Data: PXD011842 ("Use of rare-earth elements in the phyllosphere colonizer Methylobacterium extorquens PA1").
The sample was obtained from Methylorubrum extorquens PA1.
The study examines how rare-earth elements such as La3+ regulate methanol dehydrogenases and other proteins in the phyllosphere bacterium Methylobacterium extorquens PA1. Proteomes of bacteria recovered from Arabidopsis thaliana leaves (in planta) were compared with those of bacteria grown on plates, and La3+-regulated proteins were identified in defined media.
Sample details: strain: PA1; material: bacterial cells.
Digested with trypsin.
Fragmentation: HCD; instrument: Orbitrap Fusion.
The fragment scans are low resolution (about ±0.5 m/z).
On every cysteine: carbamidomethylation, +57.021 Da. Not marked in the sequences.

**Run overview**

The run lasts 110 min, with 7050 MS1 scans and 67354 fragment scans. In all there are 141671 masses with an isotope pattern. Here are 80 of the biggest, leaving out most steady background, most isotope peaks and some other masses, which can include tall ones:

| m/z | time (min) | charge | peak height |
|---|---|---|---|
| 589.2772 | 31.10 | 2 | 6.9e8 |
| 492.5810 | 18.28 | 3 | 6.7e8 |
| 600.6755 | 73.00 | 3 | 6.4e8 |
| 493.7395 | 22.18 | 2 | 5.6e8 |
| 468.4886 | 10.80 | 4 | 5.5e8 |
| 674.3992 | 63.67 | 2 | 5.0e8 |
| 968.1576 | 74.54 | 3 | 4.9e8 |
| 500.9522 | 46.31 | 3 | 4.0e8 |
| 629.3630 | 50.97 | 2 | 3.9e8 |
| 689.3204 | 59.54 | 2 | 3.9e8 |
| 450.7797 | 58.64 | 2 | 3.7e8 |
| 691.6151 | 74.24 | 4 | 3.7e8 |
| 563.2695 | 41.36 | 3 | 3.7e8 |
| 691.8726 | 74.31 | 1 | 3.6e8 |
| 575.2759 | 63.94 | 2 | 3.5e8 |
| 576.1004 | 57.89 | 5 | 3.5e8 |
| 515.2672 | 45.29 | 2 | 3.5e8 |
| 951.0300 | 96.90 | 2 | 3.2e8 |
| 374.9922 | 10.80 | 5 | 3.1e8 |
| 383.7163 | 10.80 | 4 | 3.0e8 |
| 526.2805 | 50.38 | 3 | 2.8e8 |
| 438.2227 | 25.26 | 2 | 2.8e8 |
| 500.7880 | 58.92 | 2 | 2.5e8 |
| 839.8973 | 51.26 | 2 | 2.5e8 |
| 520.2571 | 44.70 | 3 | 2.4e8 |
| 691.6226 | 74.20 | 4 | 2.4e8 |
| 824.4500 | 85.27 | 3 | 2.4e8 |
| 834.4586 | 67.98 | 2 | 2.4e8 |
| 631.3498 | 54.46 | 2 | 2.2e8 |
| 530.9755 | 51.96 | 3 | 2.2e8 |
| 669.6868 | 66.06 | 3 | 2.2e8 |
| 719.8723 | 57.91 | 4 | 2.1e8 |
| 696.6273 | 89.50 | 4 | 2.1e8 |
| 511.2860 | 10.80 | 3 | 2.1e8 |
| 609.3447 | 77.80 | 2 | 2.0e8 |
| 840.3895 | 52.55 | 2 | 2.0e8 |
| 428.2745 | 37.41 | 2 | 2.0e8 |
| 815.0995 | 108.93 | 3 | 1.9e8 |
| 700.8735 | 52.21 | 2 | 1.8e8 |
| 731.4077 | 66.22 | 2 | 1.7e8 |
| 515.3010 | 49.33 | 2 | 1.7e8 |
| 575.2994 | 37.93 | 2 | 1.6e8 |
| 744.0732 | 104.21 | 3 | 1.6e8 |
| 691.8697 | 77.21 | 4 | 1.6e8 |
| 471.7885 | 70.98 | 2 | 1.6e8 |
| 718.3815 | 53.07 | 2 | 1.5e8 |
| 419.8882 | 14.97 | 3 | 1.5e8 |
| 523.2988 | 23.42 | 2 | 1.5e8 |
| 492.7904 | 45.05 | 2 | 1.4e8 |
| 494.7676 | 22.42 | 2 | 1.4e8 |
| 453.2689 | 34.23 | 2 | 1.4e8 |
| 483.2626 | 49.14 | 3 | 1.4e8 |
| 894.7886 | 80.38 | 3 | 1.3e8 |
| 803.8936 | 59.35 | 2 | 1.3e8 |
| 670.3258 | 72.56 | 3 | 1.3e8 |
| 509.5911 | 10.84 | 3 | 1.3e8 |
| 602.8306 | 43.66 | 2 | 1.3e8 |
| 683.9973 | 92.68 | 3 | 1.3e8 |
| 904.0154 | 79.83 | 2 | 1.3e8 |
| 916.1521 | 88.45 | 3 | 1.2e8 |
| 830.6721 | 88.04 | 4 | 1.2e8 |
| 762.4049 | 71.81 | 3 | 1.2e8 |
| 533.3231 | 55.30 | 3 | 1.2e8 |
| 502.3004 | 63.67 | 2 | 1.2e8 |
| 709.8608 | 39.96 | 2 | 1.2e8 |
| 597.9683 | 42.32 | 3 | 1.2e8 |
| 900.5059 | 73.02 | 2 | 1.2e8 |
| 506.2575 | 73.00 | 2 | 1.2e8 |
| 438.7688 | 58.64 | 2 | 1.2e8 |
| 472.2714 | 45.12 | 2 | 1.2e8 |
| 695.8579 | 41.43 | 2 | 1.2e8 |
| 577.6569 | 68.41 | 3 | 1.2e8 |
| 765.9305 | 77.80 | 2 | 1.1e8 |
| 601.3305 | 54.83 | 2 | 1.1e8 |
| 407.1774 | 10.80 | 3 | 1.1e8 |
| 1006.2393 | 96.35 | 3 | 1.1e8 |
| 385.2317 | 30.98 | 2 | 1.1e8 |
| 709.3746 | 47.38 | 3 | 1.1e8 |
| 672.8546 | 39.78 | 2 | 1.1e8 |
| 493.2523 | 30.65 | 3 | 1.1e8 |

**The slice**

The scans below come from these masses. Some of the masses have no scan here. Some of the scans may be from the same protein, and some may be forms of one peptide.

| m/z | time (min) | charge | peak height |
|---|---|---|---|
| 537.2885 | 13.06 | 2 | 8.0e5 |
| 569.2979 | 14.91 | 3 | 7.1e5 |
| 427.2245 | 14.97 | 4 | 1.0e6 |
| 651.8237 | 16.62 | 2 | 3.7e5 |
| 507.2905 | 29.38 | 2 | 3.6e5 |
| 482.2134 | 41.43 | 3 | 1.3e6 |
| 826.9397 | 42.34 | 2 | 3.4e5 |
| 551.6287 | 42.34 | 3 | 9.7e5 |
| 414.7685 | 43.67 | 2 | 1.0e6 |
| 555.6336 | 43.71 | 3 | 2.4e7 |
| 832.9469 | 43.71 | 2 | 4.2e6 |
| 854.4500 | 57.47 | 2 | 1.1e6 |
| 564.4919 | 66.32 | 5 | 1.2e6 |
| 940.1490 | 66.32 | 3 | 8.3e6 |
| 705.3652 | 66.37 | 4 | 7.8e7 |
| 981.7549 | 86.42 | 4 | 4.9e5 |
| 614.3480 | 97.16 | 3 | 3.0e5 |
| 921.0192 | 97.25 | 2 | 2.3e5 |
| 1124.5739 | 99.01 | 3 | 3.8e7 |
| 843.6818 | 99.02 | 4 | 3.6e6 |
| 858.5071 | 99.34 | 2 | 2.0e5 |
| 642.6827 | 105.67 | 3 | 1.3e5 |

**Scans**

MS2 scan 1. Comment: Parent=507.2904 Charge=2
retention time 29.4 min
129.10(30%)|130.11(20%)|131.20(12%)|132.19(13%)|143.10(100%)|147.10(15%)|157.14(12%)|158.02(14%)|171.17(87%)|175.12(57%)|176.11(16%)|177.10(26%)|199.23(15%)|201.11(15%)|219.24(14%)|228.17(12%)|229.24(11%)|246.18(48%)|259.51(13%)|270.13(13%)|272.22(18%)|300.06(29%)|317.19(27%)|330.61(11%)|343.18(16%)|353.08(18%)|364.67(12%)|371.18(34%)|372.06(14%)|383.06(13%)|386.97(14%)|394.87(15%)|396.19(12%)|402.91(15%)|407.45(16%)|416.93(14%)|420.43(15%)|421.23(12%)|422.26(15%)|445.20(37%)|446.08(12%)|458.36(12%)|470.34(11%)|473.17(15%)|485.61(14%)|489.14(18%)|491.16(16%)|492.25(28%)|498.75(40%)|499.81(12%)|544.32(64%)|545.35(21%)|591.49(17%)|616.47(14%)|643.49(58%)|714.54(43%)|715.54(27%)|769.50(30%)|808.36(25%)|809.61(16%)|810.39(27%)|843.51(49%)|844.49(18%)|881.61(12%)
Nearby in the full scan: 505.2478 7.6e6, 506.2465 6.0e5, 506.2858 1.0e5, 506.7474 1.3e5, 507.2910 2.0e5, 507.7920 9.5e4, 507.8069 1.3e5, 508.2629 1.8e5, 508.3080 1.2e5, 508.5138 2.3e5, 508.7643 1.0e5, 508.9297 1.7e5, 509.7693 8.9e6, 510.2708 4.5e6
Peak labels:
a_2 143.10
y_1-H2O 157.14
b_2 171.17
y_1 175.12
y_2-H2O 228.17
y_2 246.18
a_3 272.22
b_3 300.06
y_3 317.19
a_4 343.18
b_4 371.18
y_8++ 422.26
y_4 445.20
y_4 iso1 446.08
b_5 470.34
p-H2O++ 498.75
y_5 544.32
y_5 iso1 545.35
y_6 643.49
y_7 714.54
y_8 843.51
y_8 iso1 844.49
Candidate peptides:
1. AVEAVVQAAR (confidence 0.99)
From: Cation:proton antiporter (KEC54_26525, A0AAX3WGB4, Methylorubrum extorquens)

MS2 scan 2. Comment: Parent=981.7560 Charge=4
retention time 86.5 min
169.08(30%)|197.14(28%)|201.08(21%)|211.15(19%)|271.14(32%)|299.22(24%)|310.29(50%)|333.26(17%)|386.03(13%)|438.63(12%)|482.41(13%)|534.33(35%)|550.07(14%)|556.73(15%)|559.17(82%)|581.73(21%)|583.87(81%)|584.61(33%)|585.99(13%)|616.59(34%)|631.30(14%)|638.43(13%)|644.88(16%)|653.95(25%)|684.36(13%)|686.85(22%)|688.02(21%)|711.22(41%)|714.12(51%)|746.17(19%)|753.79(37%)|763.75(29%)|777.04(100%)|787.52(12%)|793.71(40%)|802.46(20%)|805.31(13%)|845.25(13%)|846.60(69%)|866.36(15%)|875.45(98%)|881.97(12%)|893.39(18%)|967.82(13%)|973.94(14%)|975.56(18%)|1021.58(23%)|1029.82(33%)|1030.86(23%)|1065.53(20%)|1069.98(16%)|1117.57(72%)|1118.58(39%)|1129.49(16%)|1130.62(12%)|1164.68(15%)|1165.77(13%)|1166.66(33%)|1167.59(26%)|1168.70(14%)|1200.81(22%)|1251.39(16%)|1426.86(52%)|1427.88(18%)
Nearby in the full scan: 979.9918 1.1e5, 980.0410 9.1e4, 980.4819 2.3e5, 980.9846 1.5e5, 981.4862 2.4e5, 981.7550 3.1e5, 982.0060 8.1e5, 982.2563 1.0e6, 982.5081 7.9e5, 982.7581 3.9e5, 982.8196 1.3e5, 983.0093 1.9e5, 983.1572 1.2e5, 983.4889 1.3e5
Peak labels:
y_3 333.26
y_9++ 482.41
b_9++ 534.33
b_10++ 583.87
b_19+++ 686.85
y_14++ 714.12
y_15++ 763.75
b_22+++ 777.04
b_7-H2O 787.52
b_7 805.31
b_15++ 846.60
b_19++ 1029.82
b_20++ 1065.53
y_11 1117.57
y_11 iso1 1118.58
b_21++ 1129.49
b_22++ 1164.68
b_10 1166.66
b_10 iso1 1167.59
y_14 1426.86
y_14 iso1 1427.88
Candidate peptides:
1. LHGCTVHYVVPELDAGPIVAQAAVPVLPGDDADTLSAR (confidence 0.90)
From: Phosphoribosylglycinamide formyltransferase (purN, B7KZF0, Methylorubrum extorquens)

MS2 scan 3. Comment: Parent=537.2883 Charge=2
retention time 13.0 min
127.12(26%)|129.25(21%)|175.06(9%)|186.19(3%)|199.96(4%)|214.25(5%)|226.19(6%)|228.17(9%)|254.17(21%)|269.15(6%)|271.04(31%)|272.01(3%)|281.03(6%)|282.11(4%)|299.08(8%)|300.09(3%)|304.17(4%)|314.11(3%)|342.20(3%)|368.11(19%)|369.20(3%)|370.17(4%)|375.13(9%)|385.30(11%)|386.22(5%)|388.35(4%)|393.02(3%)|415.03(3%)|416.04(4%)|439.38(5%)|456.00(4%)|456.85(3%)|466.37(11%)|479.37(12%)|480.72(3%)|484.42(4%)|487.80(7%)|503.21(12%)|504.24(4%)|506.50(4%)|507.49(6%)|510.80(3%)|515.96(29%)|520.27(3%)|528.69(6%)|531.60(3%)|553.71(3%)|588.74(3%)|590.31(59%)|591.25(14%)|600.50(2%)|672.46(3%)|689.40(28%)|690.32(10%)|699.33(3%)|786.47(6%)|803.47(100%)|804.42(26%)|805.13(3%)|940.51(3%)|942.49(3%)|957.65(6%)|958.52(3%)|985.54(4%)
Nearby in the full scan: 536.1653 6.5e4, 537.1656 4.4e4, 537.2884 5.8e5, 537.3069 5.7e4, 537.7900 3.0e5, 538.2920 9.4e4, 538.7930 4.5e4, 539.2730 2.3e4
Peak labels:
y_1 175.06
b_2-NH3 254.17
b_2 271.04
y_2 304.17
b_3-NH3 368.11
b_3-NH3 iso1 369.20
y_3 375.13
b_3 385.30
b_4-H2O 466.37
b_4 484.42
y_4 503.21
y_4 iso1 504.24
y_5 590.31
y_5 iso1 591.25
y_6 689.40
y_6 iso1 690.32
b_6 699.33
y_7 803.47
y_7 iso1 804.42
Candidate peptides:
1. VK(+43.01)NVSQAER (confidence 0.45)
2. (+43.01)-VKNVSQAER (confidence 0.40)
The fragments leave the site open.
From: Large ribosomal subunit protein uL3 (rplC, A9W4Q1, Methylorubrum extorquens)

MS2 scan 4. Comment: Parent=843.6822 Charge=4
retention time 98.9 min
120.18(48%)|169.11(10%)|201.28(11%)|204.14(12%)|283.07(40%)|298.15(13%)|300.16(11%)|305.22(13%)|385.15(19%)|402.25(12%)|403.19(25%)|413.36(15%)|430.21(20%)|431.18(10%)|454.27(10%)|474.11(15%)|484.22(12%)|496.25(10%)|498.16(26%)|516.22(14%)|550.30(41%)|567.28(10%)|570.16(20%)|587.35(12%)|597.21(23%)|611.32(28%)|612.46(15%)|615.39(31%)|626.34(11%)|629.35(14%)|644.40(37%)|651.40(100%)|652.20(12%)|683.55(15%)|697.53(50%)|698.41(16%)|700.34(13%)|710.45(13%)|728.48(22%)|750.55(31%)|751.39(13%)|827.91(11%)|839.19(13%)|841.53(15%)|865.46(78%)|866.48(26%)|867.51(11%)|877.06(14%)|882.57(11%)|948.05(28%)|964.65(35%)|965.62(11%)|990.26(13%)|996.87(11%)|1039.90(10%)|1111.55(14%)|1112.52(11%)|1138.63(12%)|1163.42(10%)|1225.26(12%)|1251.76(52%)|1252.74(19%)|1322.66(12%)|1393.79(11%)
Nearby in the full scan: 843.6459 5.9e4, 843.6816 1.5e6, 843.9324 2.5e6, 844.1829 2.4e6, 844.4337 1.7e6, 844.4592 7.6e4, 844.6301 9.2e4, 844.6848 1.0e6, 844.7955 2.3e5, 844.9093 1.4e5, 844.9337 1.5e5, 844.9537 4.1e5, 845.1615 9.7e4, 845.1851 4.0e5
Peak labels:
F immonium 120.18
b_2-H2O 169.11
y_2 204.14
b_3-H2O 298.15
y_3 305.22
b_4-H2O or b_8++ 413.36
b_5-H2O 484.22
y_6 550.30
a_6 587.35
b_6 615.39
y_7 651.40
y_7 iso1 652.20
y_14++ 697.53
b_7-H2O 710.45
b_7 728.48
y_8 750.55
y_8 iso1 751.39
y_16++ 827.91
y_9 865.46
y_9 iso1 866.48
y_26+++ 882.57
y_10 964.65
y_10 iso1 965.62
b_19++ 990.26
y_20++ 1039.90
y_11 1111.55
y_11 iso1 1112.52
y_26++ 1322.66
y_14 1393.79
Candidate peptides:
1. VSEDALIPVGAEITADHFIPGQFVDVTGTSTGK (confidence 0.90)
From: Large ribosomal subunit protein uL3 (rplC, A9W4Q1, Methylorubrum extorquens)

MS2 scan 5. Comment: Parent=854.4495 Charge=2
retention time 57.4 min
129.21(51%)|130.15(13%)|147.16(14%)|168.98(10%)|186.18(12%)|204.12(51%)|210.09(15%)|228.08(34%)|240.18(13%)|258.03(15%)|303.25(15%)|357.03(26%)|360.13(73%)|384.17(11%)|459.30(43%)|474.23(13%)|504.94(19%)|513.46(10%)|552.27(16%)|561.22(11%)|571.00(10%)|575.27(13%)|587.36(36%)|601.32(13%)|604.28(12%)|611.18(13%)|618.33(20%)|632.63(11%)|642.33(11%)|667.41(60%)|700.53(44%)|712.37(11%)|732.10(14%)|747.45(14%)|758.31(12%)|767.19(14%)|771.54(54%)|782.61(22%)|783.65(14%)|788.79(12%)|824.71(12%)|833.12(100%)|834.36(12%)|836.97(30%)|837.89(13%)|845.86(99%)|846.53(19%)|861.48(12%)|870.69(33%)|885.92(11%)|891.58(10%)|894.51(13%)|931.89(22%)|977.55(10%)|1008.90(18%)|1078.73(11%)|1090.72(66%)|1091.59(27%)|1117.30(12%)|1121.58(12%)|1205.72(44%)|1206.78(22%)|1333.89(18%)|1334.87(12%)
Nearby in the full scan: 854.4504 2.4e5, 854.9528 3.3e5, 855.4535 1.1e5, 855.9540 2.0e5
Peak labels:
y_1-H2O 129.21
y_1 147.16
y_2-H2O 186.18
y_2 204.12
b_2-H2O 228.08
y_3 303.25
y_4 360.13
y_5 459.30
b_9++ 504.94
y_6 587.36
b_5-NH3 601.32
b_5 618.33
y_13++ 667.41
y_7 700.53
y_14++ 732.10
y_8 771.54
y_15++ 782.61
p-H2O++ 845.86
y_9 870.69
y_11 1090.72
y_11 iso1 1091.59
b_10 1121.58
y_12 1205.72
y_12 iso1 1206.78
y_13 1333.89
y_13 iso1 1334.87
Candidate peptides:
1. (+43.01)-TTEKDGYVALQVGVGK (confidence 0.80)
From: Large ribosomal subunit protein uL3 (rplC, A9W4Q1, Methylorubrum extorquens), if the peptide is right

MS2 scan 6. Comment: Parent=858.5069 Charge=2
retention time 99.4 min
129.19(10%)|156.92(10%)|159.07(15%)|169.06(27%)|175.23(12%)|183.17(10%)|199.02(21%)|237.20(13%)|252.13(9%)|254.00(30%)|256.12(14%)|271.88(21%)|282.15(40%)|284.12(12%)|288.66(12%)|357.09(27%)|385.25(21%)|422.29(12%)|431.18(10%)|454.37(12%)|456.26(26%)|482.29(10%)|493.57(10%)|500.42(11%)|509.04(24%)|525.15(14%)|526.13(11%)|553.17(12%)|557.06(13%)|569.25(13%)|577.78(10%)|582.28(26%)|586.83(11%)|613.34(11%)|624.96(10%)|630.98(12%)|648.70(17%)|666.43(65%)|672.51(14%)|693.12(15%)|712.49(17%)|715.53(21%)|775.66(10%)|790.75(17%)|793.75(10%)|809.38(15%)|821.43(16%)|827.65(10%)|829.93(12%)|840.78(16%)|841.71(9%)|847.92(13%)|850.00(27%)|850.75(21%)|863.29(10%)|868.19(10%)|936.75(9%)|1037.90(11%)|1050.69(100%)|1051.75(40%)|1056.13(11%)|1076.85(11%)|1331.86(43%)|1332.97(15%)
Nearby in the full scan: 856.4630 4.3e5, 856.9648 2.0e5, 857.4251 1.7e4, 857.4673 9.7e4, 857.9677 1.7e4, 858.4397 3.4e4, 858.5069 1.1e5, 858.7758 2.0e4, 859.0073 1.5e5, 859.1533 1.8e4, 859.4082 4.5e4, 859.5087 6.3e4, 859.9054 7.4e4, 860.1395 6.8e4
Peak labels:
y_1 or b_2 175.23
b_4 385.25
a_5 454.37
y_4 456.26
b_5 482.29
b_7 666.43
y_10 1050.69
y_10 iso1 1051.75
y_13 1331.86
y_13 iso1 1332.97
Candidate peptides:
1. SSPIPALPIEAALPALR (confidence 0.99)
From: Helicase, ATP-dependent (hrpB, A0A2N9AK80, Methylorubrum extorquens)

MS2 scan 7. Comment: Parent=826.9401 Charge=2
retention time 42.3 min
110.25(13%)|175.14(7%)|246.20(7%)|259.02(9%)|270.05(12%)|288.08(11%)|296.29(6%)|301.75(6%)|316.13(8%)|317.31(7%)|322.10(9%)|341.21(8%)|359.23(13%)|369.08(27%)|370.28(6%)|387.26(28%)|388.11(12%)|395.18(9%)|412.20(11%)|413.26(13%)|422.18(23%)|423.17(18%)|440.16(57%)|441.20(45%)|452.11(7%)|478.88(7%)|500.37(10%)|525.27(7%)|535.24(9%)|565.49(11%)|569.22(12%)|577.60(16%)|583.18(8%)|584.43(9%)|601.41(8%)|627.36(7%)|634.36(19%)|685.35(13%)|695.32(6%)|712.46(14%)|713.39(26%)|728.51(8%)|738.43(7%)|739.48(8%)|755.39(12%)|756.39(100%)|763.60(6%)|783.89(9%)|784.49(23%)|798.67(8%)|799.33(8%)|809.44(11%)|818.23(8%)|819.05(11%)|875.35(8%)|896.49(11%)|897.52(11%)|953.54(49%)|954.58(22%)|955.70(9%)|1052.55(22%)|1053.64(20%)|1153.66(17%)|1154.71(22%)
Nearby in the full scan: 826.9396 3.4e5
Peak labels:
H immonium 110.25
y_1 175.14
y_2 246.20
b_3 288.08
a_4 359.23
b_4 387.26
b_5 500.37
y_11++ 577.60
y_5 584.43
b_6 601.41
y_6-NH3 695.32
y_6 712.46
b_8-H2O 739.48
p-H2O++ 818.23
y_8 896.49
y_9 953.54
y_9 iso1 954.58
y_10 1052.55
y_11 1153.66
Candidate peptides:
1. ADTVITVGALQSNHAR (confidence 0.99)
From: Pyridoxal-5'-phosphate-dependent protein beta subunit (Mchl_2636, B7L2J1, Methylorubrum extorquens)

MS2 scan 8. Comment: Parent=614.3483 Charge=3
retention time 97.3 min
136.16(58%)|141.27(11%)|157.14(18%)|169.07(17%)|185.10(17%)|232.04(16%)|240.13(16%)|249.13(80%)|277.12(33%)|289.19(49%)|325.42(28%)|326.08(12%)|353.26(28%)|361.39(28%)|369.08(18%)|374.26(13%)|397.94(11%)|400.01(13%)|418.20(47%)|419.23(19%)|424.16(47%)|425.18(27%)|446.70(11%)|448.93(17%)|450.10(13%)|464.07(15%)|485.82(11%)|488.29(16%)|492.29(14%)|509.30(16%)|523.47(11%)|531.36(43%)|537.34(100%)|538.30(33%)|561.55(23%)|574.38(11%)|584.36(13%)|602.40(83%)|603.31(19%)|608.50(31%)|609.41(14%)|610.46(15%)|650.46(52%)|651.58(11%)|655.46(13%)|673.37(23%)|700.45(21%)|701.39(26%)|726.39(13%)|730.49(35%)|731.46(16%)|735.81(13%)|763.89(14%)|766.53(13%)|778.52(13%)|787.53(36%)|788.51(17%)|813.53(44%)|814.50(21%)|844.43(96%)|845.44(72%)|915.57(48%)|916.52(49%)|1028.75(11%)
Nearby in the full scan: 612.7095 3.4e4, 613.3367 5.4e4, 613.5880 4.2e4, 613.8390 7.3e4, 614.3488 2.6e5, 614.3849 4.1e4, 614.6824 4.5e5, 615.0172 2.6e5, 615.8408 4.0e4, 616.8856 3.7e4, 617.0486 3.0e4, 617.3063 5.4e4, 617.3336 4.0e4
Peak labels:
Y immonium 136.16
y_1-H2O 157.14
y_2 232.04
a_2 249.13
b_2 277.12
y_3 289.19
b_3 374.26
y_4 418.20
a_5 488.29
y_5 531.36
y_6-H2O 584.36
y_6 602.40
y_6 iso1 603.31
p-H2O+++ 608.50
y_7 673.37
b_7 700.45
y_8 730.49
y_8 iso1 731.46
y_9 787.53
y_9 iso1 788.51
b_8 813.53
b_8 iso1 814.50
y_10 844.43
y_11 915.57
Candidate peptides:
1. LYPAALALIAGGGAALEGGR (confidence 0.99)
From: Phosphoribosylglycinamide formyltransferase (purN, B7KZF0, Methylorubrum extorquens)

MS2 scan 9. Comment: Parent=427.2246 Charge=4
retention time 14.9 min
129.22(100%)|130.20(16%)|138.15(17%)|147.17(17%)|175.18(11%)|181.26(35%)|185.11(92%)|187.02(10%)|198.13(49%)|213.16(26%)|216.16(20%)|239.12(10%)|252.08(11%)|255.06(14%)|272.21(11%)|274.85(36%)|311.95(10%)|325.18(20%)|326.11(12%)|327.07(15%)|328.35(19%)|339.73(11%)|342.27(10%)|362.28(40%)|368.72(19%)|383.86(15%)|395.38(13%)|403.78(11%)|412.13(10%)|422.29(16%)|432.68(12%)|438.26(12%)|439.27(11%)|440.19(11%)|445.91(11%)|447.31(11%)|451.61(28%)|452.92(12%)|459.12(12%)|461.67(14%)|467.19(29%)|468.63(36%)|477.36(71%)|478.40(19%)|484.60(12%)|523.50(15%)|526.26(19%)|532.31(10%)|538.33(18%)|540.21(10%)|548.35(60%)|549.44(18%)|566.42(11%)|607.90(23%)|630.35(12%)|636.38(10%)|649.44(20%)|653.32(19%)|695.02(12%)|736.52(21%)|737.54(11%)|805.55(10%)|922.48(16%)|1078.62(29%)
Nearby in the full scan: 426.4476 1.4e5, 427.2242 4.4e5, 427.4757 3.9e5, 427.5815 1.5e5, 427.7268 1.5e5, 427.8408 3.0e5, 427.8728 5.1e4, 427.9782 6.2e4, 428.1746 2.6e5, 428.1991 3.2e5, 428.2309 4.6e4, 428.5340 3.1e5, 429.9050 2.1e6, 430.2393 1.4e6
Peak labels:
y_1-H2O 129.22
y_2++ 138.15
y_1 147.17
y_5++ 274.85
y_3 362.28
y_4 477.36
y_4 iso1 478.40
b_9++ 523.50
y_5 548.35
y_5 iso1 549.44
Candidate peptides:
1. SCQDKLAEILADSKK (confidence 0.90)
From: Uncharacterized protein (TK0001_4775, A0A2N9AVT8, Methylorubrum extorquens)

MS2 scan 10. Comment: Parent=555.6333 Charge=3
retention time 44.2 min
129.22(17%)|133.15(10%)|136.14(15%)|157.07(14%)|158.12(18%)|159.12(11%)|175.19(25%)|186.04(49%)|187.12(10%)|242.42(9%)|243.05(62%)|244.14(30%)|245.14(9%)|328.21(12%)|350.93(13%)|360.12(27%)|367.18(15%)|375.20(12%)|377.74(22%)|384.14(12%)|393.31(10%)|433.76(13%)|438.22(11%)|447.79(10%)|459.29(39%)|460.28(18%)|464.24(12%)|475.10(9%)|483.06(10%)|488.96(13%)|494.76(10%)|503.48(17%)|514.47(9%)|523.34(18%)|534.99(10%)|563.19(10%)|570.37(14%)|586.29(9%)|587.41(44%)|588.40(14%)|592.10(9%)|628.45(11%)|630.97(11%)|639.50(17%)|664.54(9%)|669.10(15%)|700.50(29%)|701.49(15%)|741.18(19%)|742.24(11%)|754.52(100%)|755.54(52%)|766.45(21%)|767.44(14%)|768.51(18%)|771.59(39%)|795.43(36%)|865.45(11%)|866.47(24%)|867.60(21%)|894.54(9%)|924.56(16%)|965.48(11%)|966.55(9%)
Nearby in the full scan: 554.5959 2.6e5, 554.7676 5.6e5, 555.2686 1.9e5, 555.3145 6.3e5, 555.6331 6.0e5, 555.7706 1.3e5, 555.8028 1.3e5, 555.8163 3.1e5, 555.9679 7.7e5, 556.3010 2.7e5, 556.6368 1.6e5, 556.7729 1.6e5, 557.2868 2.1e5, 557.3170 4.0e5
Peak labels:
Y immonium 136.14
a_2 175.19
y_7++ 350.93
b_8++ 447.79
y_5 459.29
y_6-NH3 570.37
y_6 587.41
y_6 iso1 588.40
y_7 700.50
y_7 iso1 701.49
y_8-NH3 754.52
y_8-NH3 iso1 755.54
y_8 771.59
b_7 795.43
b_8 894.54
b_9 965.48
Candidate peptides:
1. TTEKDGYVALQVGVGK (confidence 0.90)
From: Large ribosomal subunit protein uL3 (rplC, A9W4Q1, Methylorubrum extorquens)

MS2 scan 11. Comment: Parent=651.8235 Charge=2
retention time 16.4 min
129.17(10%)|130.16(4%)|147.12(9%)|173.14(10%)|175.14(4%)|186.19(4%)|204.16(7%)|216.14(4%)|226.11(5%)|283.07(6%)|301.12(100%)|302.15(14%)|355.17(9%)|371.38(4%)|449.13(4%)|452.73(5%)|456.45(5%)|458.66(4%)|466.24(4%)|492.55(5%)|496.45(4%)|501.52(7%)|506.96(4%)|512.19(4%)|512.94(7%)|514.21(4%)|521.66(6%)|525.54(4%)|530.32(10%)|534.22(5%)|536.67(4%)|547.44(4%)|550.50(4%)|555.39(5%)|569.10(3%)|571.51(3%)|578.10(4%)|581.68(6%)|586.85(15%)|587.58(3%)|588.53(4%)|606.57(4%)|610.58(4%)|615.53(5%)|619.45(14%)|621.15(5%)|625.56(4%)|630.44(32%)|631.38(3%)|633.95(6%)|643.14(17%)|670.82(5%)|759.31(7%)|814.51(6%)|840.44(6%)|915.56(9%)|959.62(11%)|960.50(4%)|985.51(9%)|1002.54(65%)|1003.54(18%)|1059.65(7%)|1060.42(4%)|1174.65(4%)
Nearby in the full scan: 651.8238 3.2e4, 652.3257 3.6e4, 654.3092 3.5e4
Peak labels:
y_1-H2O 129.17
y_1 147.12
y_2-H2O 186.19
y_2 204.16
a_2 216.14
b_2-H2O 226.11
y_3 or b_3 301.12
y_11++ 530.32
y_12++ 586.85
p-H2O++ 643.14
b_8 759.31
y_8 814.51
y_9 915.56
b_10-NH3 or y_10-NH3 985.51
y_10 1002.54
y_10 iso1 1003.54
y_11 1059.65
Candidate peptides:
1. (+43.01)-SIGSTGGRQDPGK (confidence 0.90)
From: Large ribosomal subunit protein uL3 (rplC, A9W4Q1, Methylorubrum extorquens)

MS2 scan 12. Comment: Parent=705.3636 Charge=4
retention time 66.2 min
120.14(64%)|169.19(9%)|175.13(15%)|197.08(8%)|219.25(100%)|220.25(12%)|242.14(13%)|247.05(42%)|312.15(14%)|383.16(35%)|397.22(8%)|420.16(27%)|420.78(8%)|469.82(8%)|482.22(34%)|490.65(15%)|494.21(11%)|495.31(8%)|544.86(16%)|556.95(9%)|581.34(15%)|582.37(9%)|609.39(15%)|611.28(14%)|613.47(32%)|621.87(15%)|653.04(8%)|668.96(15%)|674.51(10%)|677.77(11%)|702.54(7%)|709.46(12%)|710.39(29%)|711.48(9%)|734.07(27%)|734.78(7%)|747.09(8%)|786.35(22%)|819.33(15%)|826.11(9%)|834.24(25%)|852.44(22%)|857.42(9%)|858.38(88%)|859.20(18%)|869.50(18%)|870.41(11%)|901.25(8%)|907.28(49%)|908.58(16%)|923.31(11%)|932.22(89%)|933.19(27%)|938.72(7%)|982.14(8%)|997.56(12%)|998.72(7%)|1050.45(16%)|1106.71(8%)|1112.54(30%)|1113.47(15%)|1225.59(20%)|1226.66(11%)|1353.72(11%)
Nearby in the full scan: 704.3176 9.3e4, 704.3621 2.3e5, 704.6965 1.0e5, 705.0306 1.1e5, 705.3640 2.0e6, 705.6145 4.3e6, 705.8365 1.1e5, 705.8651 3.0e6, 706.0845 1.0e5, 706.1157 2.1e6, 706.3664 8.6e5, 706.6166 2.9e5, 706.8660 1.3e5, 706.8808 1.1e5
Peak labels:
F immonium 120.14
y_1 175.13
a_2 219.25
b_2 247.05
y_2 312.15
y_3 383.16
b_9-H2O++ 469.82
y_4 482.22
y_5 581.34
y_10++ 613.47
y_16+++ 621.87
y_6 709.46
y_12++ 734.07
y_21+++ 786.35
y_14++ 834.24
y_7-NH3 852.44
b_8 857.42
y_23+++ 858.38
y_7 869.50
y_7 iso1 870.41
y_24+++ 907.28
y_16++ 932.22
y_8 997.56
y_8 iso1 998.72
y_18++ 1050.45
y_9 1112.54
y_9 iso1 1113.47
y_10 1225.59
y_10 iso1 1226.66
y_11 1353.72
Candidate peptides:
1. VFTDAGEHVPVTVLQIDQCQVVAHR (confidence 0.99)
From: Large ribosomal subunit protein uL3 (rplC, A9W4Q1, Methylorubrum extorquens)

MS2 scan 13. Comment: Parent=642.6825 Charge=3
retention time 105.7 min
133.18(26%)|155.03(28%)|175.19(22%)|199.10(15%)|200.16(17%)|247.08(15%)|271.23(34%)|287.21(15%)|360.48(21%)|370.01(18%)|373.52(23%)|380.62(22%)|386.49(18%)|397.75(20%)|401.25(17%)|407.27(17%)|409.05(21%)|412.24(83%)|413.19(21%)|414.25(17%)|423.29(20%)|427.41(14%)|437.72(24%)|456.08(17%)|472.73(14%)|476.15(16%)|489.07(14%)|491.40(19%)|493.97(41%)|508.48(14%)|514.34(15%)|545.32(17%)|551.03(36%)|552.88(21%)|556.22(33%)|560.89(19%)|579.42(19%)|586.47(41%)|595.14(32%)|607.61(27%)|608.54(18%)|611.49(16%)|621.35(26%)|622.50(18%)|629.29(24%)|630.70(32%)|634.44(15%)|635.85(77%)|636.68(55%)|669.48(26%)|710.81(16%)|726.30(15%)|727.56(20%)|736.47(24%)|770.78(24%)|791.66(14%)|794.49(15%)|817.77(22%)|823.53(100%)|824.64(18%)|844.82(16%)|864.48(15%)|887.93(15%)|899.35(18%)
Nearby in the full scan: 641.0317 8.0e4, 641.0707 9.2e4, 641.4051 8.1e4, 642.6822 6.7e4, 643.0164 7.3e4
Peak labels:
y_1 175.19
b_3 200.16
b_5 or y_7++ 412.24
b_11-H2O++ 493.97
y_4 556.22
y_5 669.48
y_6 726.30
y_7 823.53
y_7 iso1 824.64
Candidate peptides:
1. GAAVLFVMTGGVPGLFAYR (confidence 0.99)
From: Pyridoxal-5'-phosphate-dependent protein beta subunit (Mchl_2636, B7L2J1, Methylorubrum extorquens)

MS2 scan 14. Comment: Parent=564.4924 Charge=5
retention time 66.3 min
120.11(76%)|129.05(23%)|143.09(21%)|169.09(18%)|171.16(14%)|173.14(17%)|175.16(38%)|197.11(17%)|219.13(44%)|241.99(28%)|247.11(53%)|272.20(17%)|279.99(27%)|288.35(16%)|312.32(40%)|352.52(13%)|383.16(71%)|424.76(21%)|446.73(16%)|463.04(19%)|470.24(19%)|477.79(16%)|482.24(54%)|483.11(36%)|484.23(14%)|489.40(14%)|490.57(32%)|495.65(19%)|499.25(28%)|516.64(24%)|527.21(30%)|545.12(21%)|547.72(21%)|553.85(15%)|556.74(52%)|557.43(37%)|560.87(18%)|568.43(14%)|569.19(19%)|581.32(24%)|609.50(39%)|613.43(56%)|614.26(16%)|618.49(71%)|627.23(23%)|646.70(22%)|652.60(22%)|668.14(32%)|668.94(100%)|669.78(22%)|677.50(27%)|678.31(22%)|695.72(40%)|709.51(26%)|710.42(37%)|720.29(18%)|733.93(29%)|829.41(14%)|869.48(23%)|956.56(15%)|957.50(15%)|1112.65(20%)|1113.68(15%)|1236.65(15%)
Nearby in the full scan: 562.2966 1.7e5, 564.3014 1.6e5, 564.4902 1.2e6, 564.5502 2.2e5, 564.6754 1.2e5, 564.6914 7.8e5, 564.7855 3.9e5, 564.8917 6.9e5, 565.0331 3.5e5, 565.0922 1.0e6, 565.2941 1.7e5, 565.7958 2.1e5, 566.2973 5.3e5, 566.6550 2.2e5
Same neutral mass as scan 12, at another charge and at about the same time. The peaks in common include that scan's y_2, y_3, y_4, y_5, y_6, y_7, y_9 and y_10++.
Peak labels:
F immonium 120.11
y_1 175.16
a_2 219.13
b_2 247.11
y_2 312.32
y_3 383.16
b_4 463.04
y_4 482.24
y_8++ 499.25
b_10++ 527.21
y_9++ or y_14+++ 556.74
y_5 581.32
y_10++ 613.43
b_12-H2O++ 618.49
b_12++ 627.23
y_6 709.51
b_7 720.29
a_8 829.41
y_7 869.48
b_9 956.56
y_9 1112.65
y_9 iso1 1113.68
Candidate peptides:
1. VFTDAGEHVPVTVLQIDQCQVVAHR (confidence 0.99)
From: Large ribosomal subunit protein uL3 (rplC, A9W4Q1, Methylorubrum extorquens)

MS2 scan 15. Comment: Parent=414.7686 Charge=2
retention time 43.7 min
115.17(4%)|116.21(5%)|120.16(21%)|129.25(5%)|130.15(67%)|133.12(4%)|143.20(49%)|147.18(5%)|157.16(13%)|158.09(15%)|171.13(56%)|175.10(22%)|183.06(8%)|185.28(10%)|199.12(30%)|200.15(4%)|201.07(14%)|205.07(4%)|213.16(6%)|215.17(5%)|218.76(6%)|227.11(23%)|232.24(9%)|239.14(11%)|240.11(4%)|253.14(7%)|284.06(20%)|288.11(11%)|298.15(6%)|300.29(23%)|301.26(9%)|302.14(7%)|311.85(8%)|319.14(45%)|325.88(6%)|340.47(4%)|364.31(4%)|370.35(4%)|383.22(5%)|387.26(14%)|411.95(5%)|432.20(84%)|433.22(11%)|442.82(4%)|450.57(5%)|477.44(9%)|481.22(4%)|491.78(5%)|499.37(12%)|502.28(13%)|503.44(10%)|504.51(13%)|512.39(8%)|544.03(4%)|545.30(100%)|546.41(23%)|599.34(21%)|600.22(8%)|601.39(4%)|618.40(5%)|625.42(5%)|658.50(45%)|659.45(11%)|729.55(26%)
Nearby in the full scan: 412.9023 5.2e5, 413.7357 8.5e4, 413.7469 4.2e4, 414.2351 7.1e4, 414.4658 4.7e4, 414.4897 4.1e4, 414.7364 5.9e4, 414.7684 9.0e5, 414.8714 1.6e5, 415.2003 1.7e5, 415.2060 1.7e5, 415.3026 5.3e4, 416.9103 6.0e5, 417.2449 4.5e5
Peak labels:
a_2 143.20
y_1-H2O 157.16
y_1-NH3 158.09
b_2 171.13
y_1 175.10
y_2-NH3 215.17
y_2 232.24
b_3 284.06
y_3 319.14
y_4 432.20
y_4 iso1 433.22
y_5 545.30
y_5 iso1 546.41
y_6 658.50
y_6 iso1 659.45
y_7 729.55
Candidate peptides:
1. VAILISGR (confidence 0.99)
From: Phosphoribosylglycinamide formyltransferase (purN, B7KZF0, Methylorubrum extorquens)

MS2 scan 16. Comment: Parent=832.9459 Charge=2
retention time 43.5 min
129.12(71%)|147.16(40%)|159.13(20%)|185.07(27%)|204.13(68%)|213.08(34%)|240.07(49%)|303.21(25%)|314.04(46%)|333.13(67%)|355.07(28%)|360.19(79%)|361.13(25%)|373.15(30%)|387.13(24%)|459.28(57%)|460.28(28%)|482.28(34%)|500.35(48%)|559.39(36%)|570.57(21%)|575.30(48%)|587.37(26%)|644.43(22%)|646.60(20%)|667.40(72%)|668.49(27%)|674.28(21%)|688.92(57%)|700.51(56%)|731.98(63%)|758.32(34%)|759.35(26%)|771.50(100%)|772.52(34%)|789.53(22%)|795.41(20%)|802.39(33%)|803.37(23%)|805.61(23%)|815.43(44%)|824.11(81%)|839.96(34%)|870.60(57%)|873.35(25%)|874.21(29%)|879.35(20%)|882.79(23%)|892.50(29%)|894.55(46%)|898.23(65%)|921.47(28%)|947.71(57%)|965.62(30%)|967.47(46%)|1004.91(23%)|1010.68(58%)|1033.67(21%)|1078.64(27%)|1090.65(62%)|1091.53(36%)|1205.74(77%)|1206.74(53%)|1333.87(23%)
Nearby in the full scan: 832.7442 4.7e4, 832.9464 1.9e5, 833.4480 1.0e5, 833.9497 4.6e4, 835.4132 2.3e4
The same neutral mass as scan 10, at another charge. The peaks in common include that scan's b_7, b_8, b_9, y_5, y_6, y_7 and y_8.
Peak labels:
y_1-H2O 129.12
y_1 147.16
b_2-H2O 185.07
y_2 204.13
y_3 303.21
y_4 360.19
y_4 iso1 361.13
y_5 459.28
b_4 460.28
b_5 575.30
y_6 587.37
y_13++ 667.40
y_7 700.51
y_14++ 731.98
y_8 771.50
y_8 iso1 772.52
b_7 795.41
p-H2O++ 824.11
y_9 870.60
b_8 894.55
b_9 965.62
y_10 1033.67
b_10 1078.64
y_11 1090.65
y_11 iso1 1091.53
y_12 1205.74
y_12 iso1 1206.74
y_13 1333.87
Candidate peptides:
1. TTEKDGYVALQVGVGK (confidence 0.99)
From: Large ribosomal subunit protein uL3 (rplC, A9W4Q1, Methylorubrum extorquens)

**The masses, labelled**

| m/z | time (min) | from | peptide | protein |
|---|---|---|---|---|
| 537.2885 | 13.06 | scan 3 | VK(+43.01)NVSQAER (site uncertain) | rplC |
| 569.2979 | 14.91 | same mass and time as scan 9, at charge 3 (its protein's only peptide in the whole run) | SCQDKLAEILADSKK | Uncharacterized protein (A0A2N9AVT8) (rests on one peptide) |
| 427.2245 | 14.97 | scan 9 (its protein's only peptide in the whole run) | SCQDKLAEILADSKK | Uncharacterized protein (A0A2N9AVT8) (rests on one peptide) |
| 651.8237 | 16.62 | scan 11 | (+43.01)-SIGSTGGRQDPGK | rplC |
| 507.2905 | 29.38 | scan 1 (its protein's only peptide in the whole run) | AVEAVVQAAR | Cation:proton antiporter (A0AAX3WGB4) (rests on one peptide) |
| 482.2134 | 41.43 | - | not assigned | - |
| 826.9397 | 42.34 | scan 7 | ADTVITVGALQSNHAR | Pyridoxal-5'-phosphate-dependent protein beta subunit (B7L2J1) |
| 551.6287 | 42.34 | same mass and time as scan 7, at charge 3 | ADTVITVGALQSNHAR | Pyridoxal-5'-phosphate-dependent protein beta subunit (B7L2J1) |
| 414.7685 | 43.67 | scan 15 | VAILISGR | purN |
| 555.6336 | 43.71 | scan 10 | TTEKDGYVALQVGVGK | rplC |
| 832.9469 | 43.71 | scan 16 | TTEKDGYVALQVGVGK | rplC |
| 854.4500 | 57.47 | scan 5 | (+43.01)-TTEKDGYVALQVGVGK (uncertain) | rplC, if the peptide is right |
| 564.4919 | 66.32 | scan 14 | VFTDAGEHVPVTVLQIDQCQVVAHR | rplC |
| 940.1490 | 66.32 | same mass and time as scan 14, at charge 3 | VFTDAGEHVPVTVLQIDQCQVVAHR | rplC |
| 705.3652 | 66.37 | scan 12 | VFTDAGEHVPVTVLQIDQCQVVAHR | rplC |
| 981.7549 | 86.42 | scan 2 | LHGCTVHYVVPELDAGPIVAQAAVPVLPGDDADTLSAR | purN |
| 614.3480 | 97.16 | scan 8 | LYPAALALIAGGGAALEGGR | purN |
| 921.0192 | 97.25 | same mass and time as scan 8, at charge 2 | LYPAALALIAGGGAALEGGR | purN |
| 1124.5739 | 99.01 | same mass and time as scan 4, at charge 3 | VSEDALIPVGAEITADHFIPGQFVDVTGTSTGK | rplC |
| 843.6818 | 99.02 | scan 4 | VSEDALIPVGAEITADHFIPGQFVDVTGTSTGK | rplC |
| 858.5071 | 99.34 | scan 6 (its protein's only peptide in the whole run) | SSPIPALPIEAALPALR | hrpB (rests on one peptide) |
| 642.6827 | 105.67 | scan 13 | GAAVLFVMTGGVPGLFAYR | Pyridoxal-5'-phosphate-dependent protein beta subunit (B7L2J1) |

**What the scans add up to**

- Scans 2, 8 and 15: 3 peptides of Phosphoribosylglycinamide formyltransferase (purN, B7KZF0, Methylorubrum extorquens). These scans cover residues 10-17, 138-175 and 183-202 of its 219 residues.
- Scans 3, 4, 10, 11, 12, 14 and 16: 5 peptides of Large ribosomal subunit protein uL3 (rplC, A9W4Q1, Methylorubrum extorquens). These scans cover residues 15-55, 58-66, 85-117 and 143-155 of its 246 residues. Scan 5 may belong here too.
- Scans 7 and 13: 2 peptides of Pyridoxal-5'-phosphate-dependent protein beta subunit (Mchl_2636, B7L2J1, Methylorubrum extorquens). These scans cover residues 69-84 and 314-332 of its 335 residues.